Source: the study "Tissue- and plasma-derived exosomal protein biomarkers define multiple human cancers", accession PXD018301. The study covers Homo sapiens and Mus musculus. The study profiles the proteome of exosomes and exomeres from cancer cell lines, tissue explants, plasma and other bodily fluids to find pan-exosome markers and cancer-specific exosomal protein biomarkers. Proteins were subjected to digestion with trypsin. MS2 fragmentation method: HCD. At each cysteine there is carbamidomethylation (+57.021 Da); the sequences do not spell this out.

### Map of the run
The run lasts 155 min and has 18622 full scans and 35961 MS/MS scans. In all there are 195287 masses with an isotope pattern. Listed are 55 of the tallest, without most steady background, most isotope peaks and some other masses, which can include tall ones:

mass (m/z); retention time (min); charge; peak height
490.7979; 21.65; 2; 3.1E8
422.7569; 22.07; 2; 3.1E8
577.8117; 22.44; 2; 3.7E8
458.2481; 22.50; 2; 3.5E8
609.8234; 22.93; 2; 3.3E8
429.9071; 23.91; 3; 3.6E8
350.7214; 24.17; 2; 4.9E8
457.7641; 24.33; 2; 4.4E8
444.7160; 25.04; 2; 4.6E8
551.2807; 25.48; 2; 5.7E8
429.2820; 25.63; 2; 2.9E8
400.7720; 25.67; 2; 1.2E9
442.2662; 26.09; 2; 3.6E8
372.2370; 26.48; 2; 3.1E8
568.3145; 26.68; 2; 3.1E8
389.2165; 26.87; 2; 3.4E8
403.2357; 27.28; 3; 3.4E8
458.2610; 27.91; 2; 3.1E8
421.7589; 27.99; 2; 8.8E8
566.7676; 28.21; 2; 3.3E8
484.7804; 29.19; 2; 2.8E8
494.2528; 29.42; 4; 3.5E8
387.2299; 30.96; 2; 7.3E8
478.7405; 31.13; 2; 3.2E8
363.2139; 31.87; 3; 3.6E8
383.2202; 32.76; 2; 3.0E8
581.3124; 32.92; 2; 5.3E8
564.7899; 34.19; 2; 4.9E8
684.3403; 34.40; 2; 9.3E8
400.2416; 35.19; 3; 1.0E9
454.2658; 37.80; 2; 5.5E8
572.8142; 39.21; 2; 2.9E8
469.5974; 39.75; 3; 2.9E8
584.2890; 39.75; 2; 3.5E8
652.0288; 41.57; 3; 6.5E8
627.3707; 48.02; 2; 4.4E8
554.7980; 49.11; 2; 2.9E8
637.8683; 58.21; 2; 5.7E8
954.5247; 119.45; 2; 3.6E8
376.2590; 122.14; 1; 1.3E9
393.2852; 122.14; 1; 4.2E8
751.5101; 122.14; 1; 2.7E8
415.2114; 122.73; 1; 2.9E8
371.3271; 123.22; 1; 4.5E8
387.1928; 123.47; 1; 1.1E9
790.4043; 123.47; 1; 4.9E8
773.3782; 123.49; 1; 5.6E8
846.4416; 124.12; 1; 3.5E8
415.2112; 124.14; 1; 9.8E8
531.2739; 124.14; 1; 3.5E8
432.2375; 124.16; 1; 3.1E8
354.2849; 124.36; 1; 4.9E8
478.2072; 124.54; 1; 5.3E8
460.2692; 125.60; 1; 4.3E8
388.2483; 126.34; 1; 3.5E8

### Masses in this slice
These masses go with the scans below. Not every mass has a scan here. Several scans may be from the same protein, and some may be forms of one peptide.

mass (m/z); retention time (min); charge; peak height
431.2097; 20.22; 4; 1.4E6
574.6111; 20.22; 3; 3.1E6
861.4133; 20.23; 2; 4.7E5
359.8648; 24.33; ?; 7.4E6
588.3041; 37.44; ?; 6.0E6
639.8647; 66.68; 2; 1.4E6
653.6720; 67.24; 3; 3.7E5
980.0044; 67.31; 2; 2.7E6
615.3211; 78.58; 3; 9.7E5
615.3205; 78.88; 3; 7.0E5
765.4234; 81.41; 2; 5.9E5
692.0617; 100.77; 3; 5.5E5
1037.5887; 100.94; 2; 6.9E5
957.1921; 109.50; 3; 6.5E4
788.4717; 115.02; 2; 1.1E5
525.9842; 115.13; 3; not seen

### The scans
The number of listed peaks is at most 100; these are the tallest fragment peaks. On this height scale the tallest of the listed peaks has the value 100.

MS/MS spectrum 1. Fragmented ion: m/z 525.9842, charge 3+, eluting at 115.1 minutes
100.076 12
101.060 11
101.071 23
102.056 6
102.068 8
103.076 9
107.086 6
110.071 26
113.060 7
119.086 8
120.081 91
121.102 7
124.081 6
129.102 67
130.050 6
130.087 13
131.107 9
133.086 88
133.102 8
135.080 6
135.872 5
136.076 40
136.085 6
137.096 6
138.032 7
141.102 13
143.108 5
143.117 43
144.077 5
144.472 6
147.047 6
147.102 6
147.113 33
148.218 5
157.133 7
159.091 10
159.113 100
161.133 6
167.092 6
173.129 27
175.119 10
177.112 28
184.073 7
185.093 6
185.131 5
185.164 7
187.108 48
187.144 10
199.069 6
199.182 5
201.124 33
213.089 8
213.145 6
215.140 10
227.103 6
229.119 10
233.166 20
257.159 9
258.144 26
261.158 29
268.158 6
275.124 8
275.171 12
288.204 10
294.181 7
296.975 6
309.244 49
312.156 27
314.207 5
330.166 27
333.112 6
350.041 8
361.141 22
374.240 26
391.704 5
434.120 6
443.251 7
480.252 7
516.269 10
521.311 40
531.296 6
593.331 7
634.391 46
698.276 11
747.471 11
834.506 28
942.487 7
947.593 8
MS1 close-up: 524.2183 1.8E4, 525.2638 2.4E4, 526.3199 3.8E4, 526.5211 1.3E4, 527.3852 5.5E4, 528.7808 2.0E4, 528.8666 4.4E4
Candidate peptides:
#1 SVIDTLLSLLFVQK, probability 99%
From: E3 ubiquitin-protein ligase RNF213 (Rnf213, E9Q555)
Fragment assignments:
- imm(Q), 101.071
- imm(F), 120.081
- y(1)-18, 129.102
- y(1)-17, 130.087
- y(1), 147.113
- a(2), 159.113
- b(2), 187.108
- y(2)-18, 257.159
- y(2)-17, 258.144
- y(4)^2+, 261.158
- y(2), 275.171
- internal IDT-18, 312.156
- internal LLS, 314.207
- internal IDT, 330.166
- y(3), 374.240
- internal IDTL, 443.251
- b(5), 516.269
- y(4), 521.311
- y(5), 634.391
- y(6), 747.471
- y(7), 834.506
- y(8), 947.593

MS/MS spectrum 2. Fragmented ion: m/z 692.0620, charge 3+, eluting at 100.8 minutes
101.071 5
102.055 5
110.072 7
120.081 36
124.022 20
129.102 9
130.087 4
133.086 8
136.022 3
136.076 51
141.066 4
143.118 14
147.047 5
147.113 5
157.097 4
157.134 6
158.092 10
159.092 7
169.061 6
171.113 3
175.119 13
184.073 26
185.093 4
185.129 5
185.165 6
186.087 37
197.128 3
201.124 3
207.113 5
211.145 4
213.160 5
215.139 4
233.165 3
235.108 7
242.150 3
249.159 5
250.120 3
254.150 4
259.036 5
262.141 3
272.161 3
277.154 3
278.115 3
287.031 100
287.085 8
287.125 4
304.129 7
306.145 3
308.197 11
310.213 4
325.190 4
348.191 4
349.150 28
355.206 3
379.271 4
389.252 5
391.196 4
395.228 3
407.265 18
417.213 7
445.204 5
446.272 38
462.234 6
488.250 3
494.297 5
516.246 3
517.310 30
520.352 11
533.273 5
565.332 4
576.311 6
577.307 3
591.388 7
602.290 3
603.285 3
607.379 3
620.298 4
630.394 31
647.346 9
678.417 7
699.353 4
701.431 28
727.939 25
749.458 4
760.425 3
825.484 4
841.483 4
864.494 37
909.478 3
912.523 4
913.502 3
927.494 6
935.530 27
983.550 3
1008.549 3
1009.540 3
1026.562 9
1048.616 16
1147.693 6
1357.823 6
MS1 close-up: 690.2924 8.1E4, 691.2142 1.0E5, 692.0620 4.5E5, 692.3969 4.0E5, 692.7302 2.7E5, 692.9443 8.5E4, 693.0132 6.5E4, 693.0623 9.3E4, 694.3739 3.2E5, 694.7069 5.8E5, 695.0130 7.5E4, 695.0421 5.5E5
Candidate peptides:
#1 ANYLASPPLVIAYAIAGTIR, probability 99%
From: Cytoplasmic aconitate hydratase (ACO1, P21399, Homo sapiens)
Fragment assignments:
- imm(Y), 136.076
- internal SP-28, 157.097
- internal LA-28, 157.134
- a(2), 158.092
- b(2)-17, 169.061
- y(1), 175.119
- internal SP, 185.093
- internal LA, 185.129
- internal LV-28, 185.165
- b(2), 186.087
- internal TI-18, 197.128
- internal AY-28, 207.113
- internal PL, 211.145
- internal LV, 213.160
- internal TI, 215.139
- internal AY, 235.108
- internal IAG, 242.150
- internal YL-28, 249.159
- internal NY-28, 250.120
- internal LAS-18, 254.150
- internal LAS, 272.161
- internal YL, 277.154
- internal NY, 278.115
- internal AYA, 306.145
- internal PPL, 308.197
- internal PLV, 310.213
- internal YLA, 348.191
- b(3), 349.150
- y(3), 389.252
- internal NYL, 391.196
- internal SPPL, 395.228
- internal PPLV, 407.265
- b(4)-17, 445.204
- y(4), 446.272
- b(4), 462.234
- b(5)-17, 516.246
- y(5), 517.310
- internal PPLVI, 520.352
- b(5), 533.273
- internal PPLVIA, 591.388
- b(6)-18, 602.290
- b(6), 620.298
- y(6), 630.394
- b(7)-18, 699.353
- y(7), 701.431
- y(14)^2+, 727.939
- y(8), 864.494
- b(9)-18, 909.478
- b(9), 927.494
- y(9), 935.530
- b(10)-18, 1008.549
- b(10)-17, 1009.540
- b(10), 1026.562
- y(10), 1048.616
- y(11), 1147.693
- y(13), 1357.823

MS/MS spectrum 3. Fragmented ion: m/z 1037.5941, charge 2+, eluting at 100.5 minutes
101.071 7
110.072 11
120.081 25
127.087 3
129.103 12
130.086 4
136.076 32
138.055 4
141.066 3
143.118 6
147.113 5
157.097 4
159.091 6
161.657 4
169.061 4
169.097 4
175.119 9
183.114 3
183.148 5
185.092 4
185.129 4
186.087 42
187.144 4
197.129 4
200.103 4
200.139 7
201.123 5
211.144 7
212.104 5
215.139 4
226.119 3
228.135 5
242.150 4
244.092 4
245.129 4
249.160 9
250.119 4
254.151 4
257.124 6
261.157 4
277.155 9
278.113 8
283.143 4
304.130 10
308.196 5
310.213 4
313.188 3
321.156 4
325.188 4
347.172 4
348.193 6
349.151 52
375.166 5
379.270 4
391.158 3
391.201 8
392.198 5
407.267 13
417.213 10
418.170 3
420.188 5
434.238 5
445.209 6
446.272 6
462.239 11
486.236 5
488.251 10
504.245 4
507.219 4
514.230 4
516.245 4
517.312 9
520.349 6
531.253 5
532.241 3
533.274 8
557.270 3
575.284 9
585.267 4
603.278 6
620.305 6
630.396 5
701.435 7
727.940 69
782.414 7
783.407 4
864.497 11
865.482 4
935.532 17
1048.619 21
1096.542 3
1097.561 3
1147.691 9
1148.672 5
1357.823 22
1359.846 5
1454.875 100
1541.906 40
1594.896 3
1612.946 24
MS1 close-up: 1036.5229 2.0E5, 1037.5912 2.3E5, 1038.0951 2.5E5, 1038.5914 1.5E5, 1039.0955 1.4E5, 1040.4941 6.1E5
Same neutral mass as scan 2, in a different charge state and at about the same time. The peaks in common include scan 2's y(6), y(7), y(8), y(9), y(10), y(11), y(13) and y(14)^2+.
Candidate peptides:
#1 ANYLASPPLVIAYAIAGTIR, probability 99%
From: Cytoplasmic aconitate hydratase (ACO1, P21399, Homo sapiens)
Fragment assignments:
- imm(Y), 136.076
- internal SP-28, 157.097
- b(2)-17, 169.061
- y(1), 175.119
- internal PL-28, 183.148
- internal SP, 185.092
- internal LA, 185.129
- b(2), 186.087
- internal TI-28, 187.144
- internal TI-18, 197.129
- internal PL, 211.144
- internal TI, 215.139
- internal IAG, 242.150
- internal YL-28, 249.160
- internal NY-28, 250.119
- internal YL, 277.155
- internal NY, 278.113
- internal PPL, 308.196
- internal PLV, 310.213
- internal AIAG, 313.188
- a(3), 321.156
- internal YLA, 348.193
- b(3), 349.151
- internal NYL, 391.201
- internal PPLV, 407.267
- a(4), 434.238
- b(4)-17, 445.209
- y(4), 446.272
- b(4), 462.239
- b(5)-17, 516.245
- y(5), 517.312
- internal PPLVI, 520.349
- b(5), 533.274
- b(6)-17, 603.278
- b(6), 620.305
- y(6), 630.396
- y(7), 701.435
- y(14)^2+, 727.940
- y(8), 864.497
- y(9), 935.532
- y(10), 1048.619
- y(11), 1147.691
- y(13), 1357.823
- y(14), 1454.875
- y(15), 1541.906
- y(16), 1612.946

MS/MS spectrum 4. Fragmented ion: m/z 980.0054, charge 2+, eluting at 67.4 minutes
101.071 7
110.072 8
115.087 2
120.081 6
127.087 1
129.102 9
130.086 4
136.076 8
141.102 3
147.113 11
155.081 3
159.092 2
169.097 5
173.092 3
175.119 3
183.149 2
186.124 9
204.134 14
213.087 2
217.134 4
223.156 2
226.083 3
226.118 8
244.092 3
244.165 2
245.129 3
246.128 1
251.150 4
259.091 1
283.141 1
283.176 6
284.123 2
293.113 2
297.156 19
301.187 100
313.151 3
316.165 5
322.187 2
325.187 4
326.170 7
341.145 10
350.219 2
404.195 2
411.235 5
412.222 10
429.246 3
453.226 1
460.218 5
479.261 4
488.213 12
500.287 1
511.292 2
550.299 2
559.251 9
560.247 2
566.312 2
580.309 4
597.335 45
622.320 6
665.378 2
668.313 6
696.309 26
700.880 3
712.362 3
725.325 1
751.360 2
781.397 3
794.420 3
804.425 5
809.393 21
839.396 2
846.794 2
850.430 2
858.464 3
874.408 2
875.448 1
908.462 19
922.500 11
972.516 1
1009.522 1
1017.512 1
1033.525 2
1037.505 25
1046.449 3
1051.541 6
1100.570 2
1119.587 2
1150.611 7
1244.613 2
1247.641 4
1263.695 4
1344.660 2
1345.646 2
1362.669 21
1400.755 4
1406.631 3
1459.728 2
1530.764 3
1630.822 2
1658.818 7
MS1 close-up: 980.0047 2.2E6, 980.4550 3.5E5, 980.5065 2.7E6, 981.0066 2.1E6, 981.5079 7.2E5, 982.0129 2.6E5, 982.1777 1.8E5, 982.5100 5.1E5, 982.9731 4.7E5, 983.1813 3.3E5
Candidate peptides:
#1 [Acetyl]-SNPFAHLAEPLDPVQPGK, probability 99%
From: Cytoplasmic aconitate hydratase (ACO1, P21399, Homo sapiens)
Fragment assignments:
- imm(Q), 101.071
- imm(H), 110.072
- imm(F), 120.081
- internal PG-28, 127.087
- y(1)-18, 129.102
- y(1)-17, 130.086
- y(1), 147.113
- internal PG, 155.081
- y(2)-18, 186.124
- y(2), 204.134
- internal DP, 213.087
- internal PF-28, 217.134
- internal HL-28, 223.156
- b(2)-18, 226.083
- internal QP, 226.118
- b(2), 244.092
- internal PF, 245.129
- internal HL, 251.150
- internal QPG, 283.141
- y(3)-18, 283.176
- y(3), 301.187
- a(3), 313.151
- internal PFA, 316.165
- internal AHL, 322.187
- internal PVQ, 325.187
- internal PLD, 326.170
- b(3), 341.145
- y(4)-18, 411.235
- y(4)-17, 412.222
- y(4), 429.246
- internal PFAH, 453.226
- a(4), 460.218
- internal PVQPG, 479.261
- b(4), 488.213
- y(5)-17, 511.292
- b(5), 559.251
- internal PFAHL, 566.312
- a(6), 668.313
- b(6), 696.309
- y(13)^2+, 700.880
- a(7), 781.397
- b(7), 809.393
- y(16)^2+, 858.464
- y(11), 1150.611
- y(12), 1263.695
- y(13), 1400.755
- b(14), 1530.764
- a(15), 1630.822
- b(15), 1658.818

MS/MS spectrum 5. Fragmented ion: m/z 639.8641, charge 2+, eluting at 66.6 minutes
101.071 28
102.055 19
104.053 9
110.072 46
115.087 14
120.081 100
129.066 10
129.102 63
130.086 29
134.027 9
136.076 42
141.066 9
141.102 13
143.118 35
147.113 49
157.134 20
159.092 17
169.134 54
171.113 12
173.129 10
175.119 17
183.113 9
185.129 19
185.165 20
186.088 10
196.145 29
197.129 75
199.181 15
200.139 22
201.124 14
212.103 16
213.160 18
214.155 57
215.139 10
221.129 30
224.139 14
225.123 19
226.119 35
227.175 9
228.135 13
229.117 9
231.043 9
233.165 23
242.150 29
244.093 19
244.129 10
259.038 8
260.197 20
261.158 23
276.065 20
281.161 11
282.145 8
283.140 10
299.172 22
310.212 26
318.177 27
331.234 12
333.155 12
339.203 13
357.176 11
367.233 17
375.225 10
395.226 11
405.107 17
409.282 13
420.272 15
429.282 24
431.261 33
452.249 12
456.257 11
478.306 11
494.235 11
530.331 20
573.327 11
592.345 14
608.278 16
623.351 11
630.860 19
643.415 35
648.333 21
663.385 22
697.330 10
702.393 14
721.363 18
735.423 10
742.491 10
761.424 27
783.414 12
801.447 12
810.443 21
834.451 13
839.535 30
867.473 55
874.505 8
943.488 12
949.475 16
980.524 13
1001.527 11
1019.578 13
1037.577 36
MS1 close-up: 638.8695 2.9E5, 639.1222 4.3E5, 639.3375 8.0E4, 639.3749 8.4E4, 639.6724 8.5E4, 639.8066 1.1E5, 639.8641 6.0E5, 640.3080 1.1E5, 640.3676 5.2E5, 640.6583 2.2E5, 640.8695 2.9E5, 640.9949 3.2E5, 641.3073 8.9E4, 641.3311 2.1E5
Candidate peptides:
#1 QLGLGFANFALK, probability 99%
From: Lysyl oxidase homolog 4 (Loxl4, Q924C6)
Fragment assignments:
- a(1), 101.071
- imm(F), 120.081
- y(1)-18, 129.102
- y(1)-17, 130.086
- y(1), 147.113
- a(2), 214.155
- b(2)-18, 224.139
- b(2)-17, 225.123
- internal GLG, 228.135
- b(2), 242.150
- y(2), 260.197
- b(3)-18, 281.161
- b(3)-17, 282.145
- b(3), 299.172
- y(3), 331.234
- internal FAN, 333.155
- b(4)-17, 395.226
- b(5)-17, 452.249
- y(4), 478.306
- y(5), 592.345
- parent-18^2+, 630.860
- y(6), 663.385
- b(8)-18, 783.414
- y(8), 867.473
- b(10)-18, 1001.527
- y(10), 1037.577

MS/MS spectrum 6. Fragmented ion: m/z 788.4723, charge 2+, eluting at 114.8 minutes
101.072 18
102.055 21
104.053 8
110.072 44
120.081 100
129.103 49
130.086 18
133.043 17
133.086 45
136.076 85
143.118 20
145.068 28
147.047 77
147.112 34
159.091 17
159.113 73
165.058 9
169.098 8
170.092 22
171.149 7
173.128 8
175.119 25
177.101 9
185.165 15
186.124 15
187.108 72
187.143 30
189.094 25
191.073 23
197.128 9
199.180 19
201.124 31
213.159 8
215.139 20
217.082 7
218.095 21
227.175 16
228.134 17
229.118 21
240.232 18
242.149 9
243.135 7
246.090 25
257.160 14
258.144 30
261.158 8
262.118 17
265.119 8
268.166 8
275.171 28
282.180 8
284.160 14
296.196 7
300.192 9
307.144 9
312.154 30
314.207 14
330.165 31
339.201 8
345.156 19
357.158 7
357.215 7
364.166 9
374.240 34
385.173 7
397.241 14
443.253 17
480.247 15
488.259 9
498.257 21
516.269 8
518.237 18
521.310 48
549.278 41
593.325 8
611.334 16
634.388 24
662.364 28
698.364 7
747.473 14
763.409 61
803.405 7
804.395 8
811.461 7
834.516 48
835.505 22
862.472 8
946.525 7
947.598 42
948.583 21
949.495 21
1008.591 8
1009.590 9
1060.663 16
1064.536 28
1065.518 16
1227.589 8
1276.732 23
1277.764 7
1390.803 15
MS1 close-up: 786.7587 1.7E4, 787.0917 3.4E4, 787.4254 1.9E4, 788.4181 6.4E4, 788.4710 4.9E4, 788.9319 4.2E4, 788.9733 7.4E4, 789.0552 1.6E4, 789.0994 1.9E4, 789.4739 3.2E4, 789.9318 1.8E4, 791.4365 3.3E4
The same neutral mass as scan 1, at another charge and at about the same time. Shared peaks include that scan's y(1), y(2), y(3), y(4), y(5), y(6), y(7) and y(8).
Candidate peptides:
#1 SVIDTLLSLLFVQK, probability 99%
From: E3 ubiquitin-protein ligase RNF213 (Rnf213, E9Q555)
Fragment assignments:
- imm(Q), 101.072
- imm(F), 120.081
- y(1)-18, 129.103
- y(1)-17, 130.086
- y(1), 147.112
- a(2), 159.113
- b(2)-18, 169.098
- b(2), 187.108
- y(2)-18, 257.160
- y(2)-17, 258.144
- y(2), 275.171
- b(3)-18, 282.180
- internal LLS-18, 296.196
- b(3), 300.192
- internal IDT-18, 312.154
- internal LLS, 314.207
- internal IDT, 330.165
- y(3)-17, 357.215
- y(3), 374.240
- internal IDTL, 443.253
- b(5)-18, 498.257
- b(5), 516.269
- y(4), 521.310
- b(6)-18, 611.334
- y(5), 634.388
- y(6), 747.473
- b(8)-18, 811.461
- y(7), 834.516
- y(8), 947.598
- y(9), 1060.663
- y(11), 1276.732

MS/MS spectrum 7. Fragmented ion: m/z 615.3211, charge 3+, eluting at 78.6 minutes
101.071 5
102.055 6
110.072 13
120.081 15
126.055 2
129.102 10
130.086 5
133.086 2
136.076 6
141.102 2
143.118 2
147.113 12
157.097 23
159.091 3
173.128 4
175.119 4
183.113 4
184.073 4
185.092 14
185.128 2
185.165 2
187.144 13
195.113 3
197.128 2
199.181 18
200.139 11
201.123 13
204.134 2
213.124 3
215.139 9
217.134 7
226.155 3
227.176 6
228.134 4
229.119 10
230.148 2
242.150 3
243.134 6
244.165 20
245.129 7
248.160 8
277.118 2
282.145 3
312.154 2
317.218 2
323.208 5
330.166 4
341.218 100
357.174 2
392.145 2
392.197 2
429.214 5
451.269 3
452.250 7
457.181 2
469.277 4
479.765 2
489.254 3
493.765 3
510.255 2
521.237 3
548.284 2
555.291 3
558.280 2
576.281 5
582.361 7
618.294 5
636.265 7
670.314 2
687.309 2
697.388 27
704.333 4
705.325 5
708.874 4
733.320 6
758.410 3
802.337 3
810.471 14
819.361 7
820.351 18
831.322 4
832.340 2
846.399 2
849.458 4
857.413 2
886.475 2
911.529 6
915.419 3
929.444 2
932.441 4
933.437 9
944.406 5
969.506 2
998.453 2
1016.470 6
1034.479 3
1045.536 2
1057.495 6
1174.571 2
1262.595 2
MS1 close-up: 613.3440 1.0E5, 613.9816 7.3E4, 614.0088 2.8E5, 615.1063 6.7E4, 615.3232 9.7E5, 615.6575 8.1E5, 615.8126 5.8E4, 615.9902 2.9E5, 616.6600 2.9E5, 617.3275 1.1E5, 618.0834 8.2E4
Candidate peptides:
#1 SPPFFEN[Deamidated]LTLDLQPPK, probability 98%
From: Cytoplasmic aconitate hydratase (ACO1, P21399, Homo sapiens)
Fragment assignments:
- imm(Q), 101.071
- imm(E), 102.055
- imm(F), 120.081
- y(1)-18, 129.102
- y(1)-17, 130.086
- y(1), 147.113
- a(2), 157.097
- b(2), 185.092
- internal LT-28, 187.144
- internal PP, 195.113
- internal LT-18, 197.128
- internal N[Deamidated]L-28, 201.123
- internal LT, 215.139
- internal PF-28, 217.134
- y(2)-18, 226.155
- internal N[Deamidated]L, 229.119
- internal LQ, 242.150
- y(2), 244.165
- internal PF, 245.129
- internal FE, 277.118
- b(3), 282.145
- internal N[Deamidated]LT-18, 312.154
- y(3)-18, 323.208
- internal N[Deamidated]LT, 330.166
- y(3), 341.218
- internal DLQ, 357.174
- internal FEN[Deamidated], 392.145
- internal PFF, 392.197
- b(4), 429.214
- y(4)-18, 451.269
- y(4)-17, 452.250
- y(4), 469.277
- internal PFFE, 521.237
- a(5), 548.284
- b(5), 576.281
- y(5), 582.361
- internal PPFFE, 618.294
- internal PFFEN[Deamidated], 636.265
- b(6)-18, 687.309
- y(6), 697.388
- b(6), 705.325
- internal PPFFEN[Deamidated], 733.320
- b(7)-18, 802.337
- y(7), 810.471
- b(7), 820.351
- b(8)-18, 915.419
- b(8), 933.437
- b(9)-18, 1016.470
- b(9), 1034.479
- b(11), 1262.595

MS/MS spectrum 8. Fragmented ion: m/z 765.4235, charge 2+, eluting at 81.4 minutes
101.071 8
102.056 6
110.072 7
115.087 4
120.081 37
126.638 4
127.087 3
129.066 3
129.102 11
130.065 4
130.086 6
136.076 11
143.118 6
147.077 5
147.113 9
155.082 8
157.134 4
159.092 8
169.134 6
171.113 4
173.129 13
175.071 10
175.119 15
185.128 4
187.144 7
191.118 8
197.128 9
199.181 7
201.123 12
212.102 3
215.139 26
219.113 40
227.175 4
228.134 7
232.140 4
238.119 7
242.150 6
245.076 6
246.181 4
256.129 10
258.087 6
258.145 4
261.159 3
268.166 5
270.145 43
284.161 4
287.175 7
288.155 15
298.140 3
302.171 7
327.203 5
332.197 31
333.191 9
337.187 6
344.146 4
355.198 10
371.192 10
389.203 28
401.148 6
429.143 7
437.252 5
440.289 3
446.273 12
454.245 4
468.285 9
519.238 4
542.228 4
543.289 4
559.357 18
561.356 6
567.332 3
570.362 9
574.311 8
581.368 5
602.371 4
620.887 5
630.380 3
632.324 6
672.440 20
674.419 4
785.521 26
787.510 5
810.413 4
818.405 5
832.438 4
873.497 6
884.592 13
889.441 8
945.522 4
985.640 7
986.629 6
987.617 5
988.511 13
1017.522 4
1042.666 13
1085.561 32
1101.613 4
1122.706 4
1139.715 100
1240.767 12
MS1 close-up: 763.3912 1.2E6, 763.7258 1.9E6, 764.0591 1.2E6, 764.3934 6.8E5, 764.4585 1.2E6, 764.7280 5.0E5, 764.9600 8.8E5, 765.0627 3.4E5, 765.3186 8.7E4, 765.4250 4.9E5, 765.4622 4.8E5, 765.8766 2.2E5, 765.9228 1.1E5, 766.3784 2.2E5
Candidate peptides:
#1 FALLPVAWLQDEK, probability 99%
From: Tyrosine-protein phosphatase non-receptor type 21 (Ptpn21, Q62136)
Fragment assignments:
- imm(Q), 101.071
- imm(E), 102.056
- imm(F), 120.081
- y(1)-18, 129.102
- y(1)-17, 130.086
- y(1), 147.113
- imm(W), 159.092
- a(2), 191.118
- b(2), 219.113
- y(2)-18, 258.145
- internal PVA, 268.166
- b(3), 332.197
- internal PVAW, 454.245
- y(4), 519.238
- y(9)^2+, 543.289
- internal PVAWL, 567.332
- y(5), 632.324
- y(6), 818.405
- y(7), 889.441
- y(8), 988.511
- y(9), 1085.561

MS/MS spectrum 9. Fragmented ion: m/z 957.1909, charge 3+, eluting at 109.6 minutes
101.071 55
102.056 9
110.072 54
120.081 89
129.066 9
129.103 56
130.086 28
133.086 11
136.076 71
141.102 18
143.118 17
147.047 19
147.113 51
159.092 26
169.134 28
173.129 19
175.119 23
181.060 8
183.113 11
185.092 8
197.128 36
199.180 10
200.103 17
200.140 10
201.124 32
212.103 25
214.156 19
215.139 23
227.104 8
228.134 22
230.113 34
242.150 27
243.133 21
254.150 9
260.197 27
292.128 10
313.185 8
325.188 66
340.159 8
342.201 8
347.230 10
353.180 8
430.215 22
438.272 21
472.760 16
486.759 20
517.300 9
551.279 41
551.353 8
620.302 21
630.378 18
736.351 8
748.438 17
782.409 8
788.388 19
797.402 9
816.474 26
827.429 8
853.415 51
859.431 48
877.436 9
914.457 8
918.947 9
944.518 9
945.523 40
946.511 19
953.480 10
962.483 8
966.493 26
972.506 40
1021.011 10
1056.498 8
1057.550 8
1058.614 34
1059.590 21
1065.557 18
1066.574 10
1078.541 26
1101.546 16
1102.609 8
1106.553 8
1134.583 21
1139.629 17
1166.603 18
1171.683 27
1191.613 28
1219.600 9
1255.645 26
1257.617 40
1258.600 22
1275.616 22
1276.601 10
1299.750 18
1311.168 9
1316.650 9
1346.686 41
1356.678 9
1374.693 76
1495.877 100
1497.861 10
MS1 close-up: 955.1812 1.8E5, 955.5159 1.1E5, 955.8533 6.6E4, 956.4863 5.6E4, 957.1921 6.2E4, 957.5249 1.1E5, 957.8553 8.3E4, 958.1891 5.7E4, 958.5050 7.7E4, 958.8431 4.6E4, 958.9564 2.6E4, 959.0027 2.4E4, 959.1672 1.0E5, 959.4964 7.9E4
Candidate peptides:
#1 SSNREITAIESSVPVQLLESVLQELK, probability 99%
From: Nuclear pore complex protein Nup155 (Nup155, Q99P88)
Fragment assignments:
- imm(Q), 101.071
- imm(E), 102.056
- y(1)-18, 129.103
- y(1)-17, 130.086
- y(1), 147.113
- y(2), 260.197
- internal PVQ, 325.188
- b(8)^2+, 430.215
- internal PVQL, 438.272
- b(9)^2+, 486.759
- y(4), 517.300
- b(10)^2+, 551.279
- internal PVQLL, 551.353
- y(5), 630.378
- y(13)^2+, 748.438
- b(7), 788.388
- y(7), 816.474
- b(8), 859.431
- a(9), 944.518
- y(8), 945.523
- b(9), 972.506
- y(9), 1058.614
- b(10), 1101.546
- y(21)-18^2+, 1139.629
- y(10), 1171.683
- b(12)-18, 1257.617
- b(12)-17, 1258.600
- b(12), 1275.616
- y(11), 1299.750
- a(13), 1346.686
- b(13)-18, 1356.678
- b(13), 1374.693
- y(13), 1495.877

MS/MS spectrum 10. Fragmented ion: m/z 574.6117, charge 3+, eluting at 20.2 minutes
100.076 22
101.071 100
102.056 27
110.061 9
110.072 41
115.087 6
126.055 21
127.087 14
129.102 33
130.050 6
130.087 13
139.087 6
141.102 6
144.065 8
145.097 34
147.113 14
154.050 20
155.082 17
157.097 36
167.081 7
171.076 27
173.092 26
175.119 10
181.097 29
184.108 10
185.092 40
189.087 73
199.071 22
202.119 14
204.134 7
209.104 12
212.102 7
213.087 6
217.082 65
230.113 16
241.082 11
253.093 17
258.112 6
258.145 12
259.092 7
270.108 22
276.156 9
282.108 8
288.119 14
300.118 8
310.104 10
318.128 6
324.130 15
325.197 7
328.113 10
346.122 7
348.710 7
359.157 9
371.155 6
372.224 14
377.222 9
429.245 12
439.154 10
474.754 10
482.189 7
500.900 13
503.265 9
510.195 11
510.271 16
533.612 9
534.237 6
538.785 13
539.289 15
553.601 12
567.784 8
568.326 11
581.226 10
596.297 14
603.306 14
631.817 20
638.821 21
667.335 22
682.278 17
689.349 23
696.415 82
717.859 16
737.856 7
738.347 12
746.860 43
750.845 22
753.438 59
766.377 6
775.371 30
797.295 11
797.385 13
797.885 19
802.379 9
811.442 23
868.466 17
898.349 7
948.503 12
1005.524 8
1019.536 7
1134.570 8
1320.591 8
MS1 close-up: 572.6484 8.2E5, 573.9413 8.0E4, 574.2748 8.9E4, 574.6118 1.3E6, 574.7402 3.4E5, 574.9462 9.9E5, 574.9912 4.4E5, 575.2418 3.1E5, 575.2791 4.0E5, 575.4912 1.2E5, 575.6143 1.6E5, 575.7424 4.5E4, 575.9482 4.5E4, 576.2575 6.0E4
Candidate peptides:
#1 QTETQDKSELSNVDK, probability 99%
From: Centriole and centriolar satellite protein OFD1 (Ofd1, Q80Z25)
Fragment assignments:
- a(1), 101.071
- imm(E), 102.056
- y(1)-18, 129.102
- y(1)-17, 130.087
- y(1), 147.113
- a(2), 202.119
- b(2)-18, 212.102
- b(2)-17, 213.087
- b(2), 230.113
- b(3), 359.157
- y(9)^2+, 510.271
- y(10)^2+, 567.784
- y(11)^2+, 631.817
- y(13)-18^2+, 737.856
- y(13)-17^2+, 738.347
- y(13)^2+, 746.860
- y(14)^2+, 797.385
- y(14)^2+ isotope, 797.885
- y(9), 1019.536
- y(10), 1134.570

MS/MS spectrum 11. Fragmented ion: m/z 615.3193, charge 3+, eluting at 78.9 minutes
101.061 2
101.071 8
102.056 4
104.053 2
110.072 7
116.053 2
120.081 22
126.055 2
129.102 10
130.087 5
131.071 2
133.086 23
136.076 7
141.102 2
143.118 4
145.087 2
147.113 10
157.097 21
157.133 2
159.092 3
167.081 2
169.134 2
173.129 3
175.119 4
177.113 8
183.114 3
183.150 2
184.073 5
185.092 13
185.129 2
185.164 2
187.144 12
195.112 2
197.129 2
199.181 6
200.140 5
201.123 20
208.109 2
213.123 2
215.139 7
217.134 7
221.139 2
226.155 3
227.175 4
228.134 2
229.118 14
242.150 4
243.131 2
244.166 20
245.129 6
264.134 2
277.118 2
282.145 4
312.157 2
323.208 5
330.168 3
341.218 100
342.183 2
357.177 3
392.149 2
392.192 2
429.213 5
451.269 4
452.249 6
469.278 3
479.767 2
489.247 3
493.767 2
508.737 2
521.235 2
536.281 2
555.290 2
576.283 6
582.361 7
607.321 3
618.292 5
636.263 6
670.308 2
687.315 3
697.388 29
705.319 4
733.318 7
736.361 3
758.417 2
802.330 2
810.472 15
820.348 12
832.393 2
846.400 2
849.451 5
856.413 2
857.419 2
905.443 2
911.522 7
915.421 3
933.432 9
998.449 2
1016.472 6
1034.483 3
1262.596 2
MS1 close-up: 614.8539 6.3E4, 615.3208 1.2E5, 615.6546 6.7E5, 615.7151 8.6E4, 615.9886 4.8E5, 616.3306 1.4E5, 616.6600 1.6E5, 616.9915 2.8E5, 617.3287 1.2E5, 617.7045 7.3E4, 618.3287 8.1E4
The same precursor as scan 7 and at about the same time. Shared peaks include scan 7's b(11), y(1), y(2), y(3), y(4), y(5), y(6) and y(7).
Candidate peptides:
#1 SPPFFEN[Deamidated]LTLDLQPPK, probability 98%
From: Cytoplasmic aconitate hydratase (ACO1, P21399, Homo sapiens)
Fragment assignments:
- imm(Q), 101.071
- imm(E), 102.056
- imm(F), 120.081
- y(1)-18, 129.102
- y(1)-17, 130.087
- y(1), 147.113
- a(2), 157.097
- b(2)-18, 167.081
- b(2), 185.092
- internal LT-28, 187.144
- internal PP, 195.112
- internal LT-18, 197.129
- internal N[Deamidated]L-28, 201.123
- internal LT, 215.139
- internal PF-28, 217.134
- y(2)-18, 226.155
- internal N[Deamidated]L, 229.118
- internal LQ, 242.150
- y(2), 244.166
- internal PF, 245.129
- b(3)-18, 264.134
- internal FE, 277.118
- b(3), 282.145
- internal N[Deamidated]LT-18, 312.157
- y(3)-18, 323.208
- internal N[Deamidated]LT, 330.168
- y(3), 341.218
- internal PPF, 342.183
- internal DLQ, 357.177
- b(4), 429.213
- y(4)-18, 451.269
- y(4)-17, 452.249
- y(4), 469.278
- internal PPFF, 489.247
- b(5), 576.283
- y(5), 582.361
- internal PPFFE, 618.292
- internal PFFEN[Deamidated], 636.263
- b(6)-18, 687.315
- y(6), 697.388
- b(6), 705.319
- internal PPFFEN[Deamidated], 733.318
- y(7), 810.472
- b(7), 820.348
- a(8), 905.443
- y(8), 911.522
- b(8)-18, 915.421
- b(8), 933.432
- b(9)-18, 1016.472
- b(9), 1034.483
- b(11), 1262.596

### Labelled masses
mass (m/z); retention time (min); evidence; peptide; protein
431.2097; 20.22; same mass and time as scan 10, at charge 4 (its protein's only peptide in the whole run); QTETQDKSELSNVDK; Ofd1 (rests on one peptide)
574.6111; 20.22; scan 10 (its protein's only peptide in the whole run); QTETQDKSELSNVDK; Ofd1 (rests on one peptide)
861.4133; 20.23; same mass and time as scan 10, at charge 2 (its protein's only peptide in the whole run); QTETQDKSELSNVDK; Ofd1 (rests on one peptide)
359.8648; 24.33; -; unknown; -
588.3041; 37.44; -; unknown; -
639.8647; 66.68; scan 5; QLGLGFANFALK; Loxl4
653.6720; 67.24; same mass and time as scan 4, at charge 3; [Acetyl]-SNPFAHLAEPLDPVQPGK; ACO1
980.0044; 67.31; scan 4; [Acetyl]-SNPFAHLAEPLDPVQPGK; ACO1
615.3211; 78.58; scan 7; SPPFFEN[Deamidated]LTLDLQPPK; ACO1
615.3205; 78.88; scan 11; SPPFFEN[Deamidated]LTLDLQPPK; ACO1
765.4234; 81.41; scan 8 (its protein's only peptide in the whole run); FALLPVAWLQDEK; Ptpn21 (rests on one peptide)
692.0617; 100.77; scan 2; ANYLASPPLVIAYAIAGTIR; ACO1
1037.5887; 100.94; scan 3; ANYLASPPLVIAYAIAGTIR; ACO1
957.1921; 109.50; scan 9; SSNREITAIESSVPVQLLESVLQELK; Nup155
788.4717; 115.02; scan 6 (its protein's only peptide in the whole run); SVIDTLLSLLFVQK; Rnf213 (rests on one peptide)
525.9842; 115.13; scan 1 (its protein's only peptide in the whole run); SVIDTLLSLLFVQK; Rnf213 (rests on one peptide)

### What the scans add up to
- Scans 2, 3, 4, 7 and 11: 3 peptides of Cytoplasmic aconitate hydratase (ACO1, P21399, Homo sapiens). These scans cover residues 2-19, 548-567 and 645-660 of its 889 residues.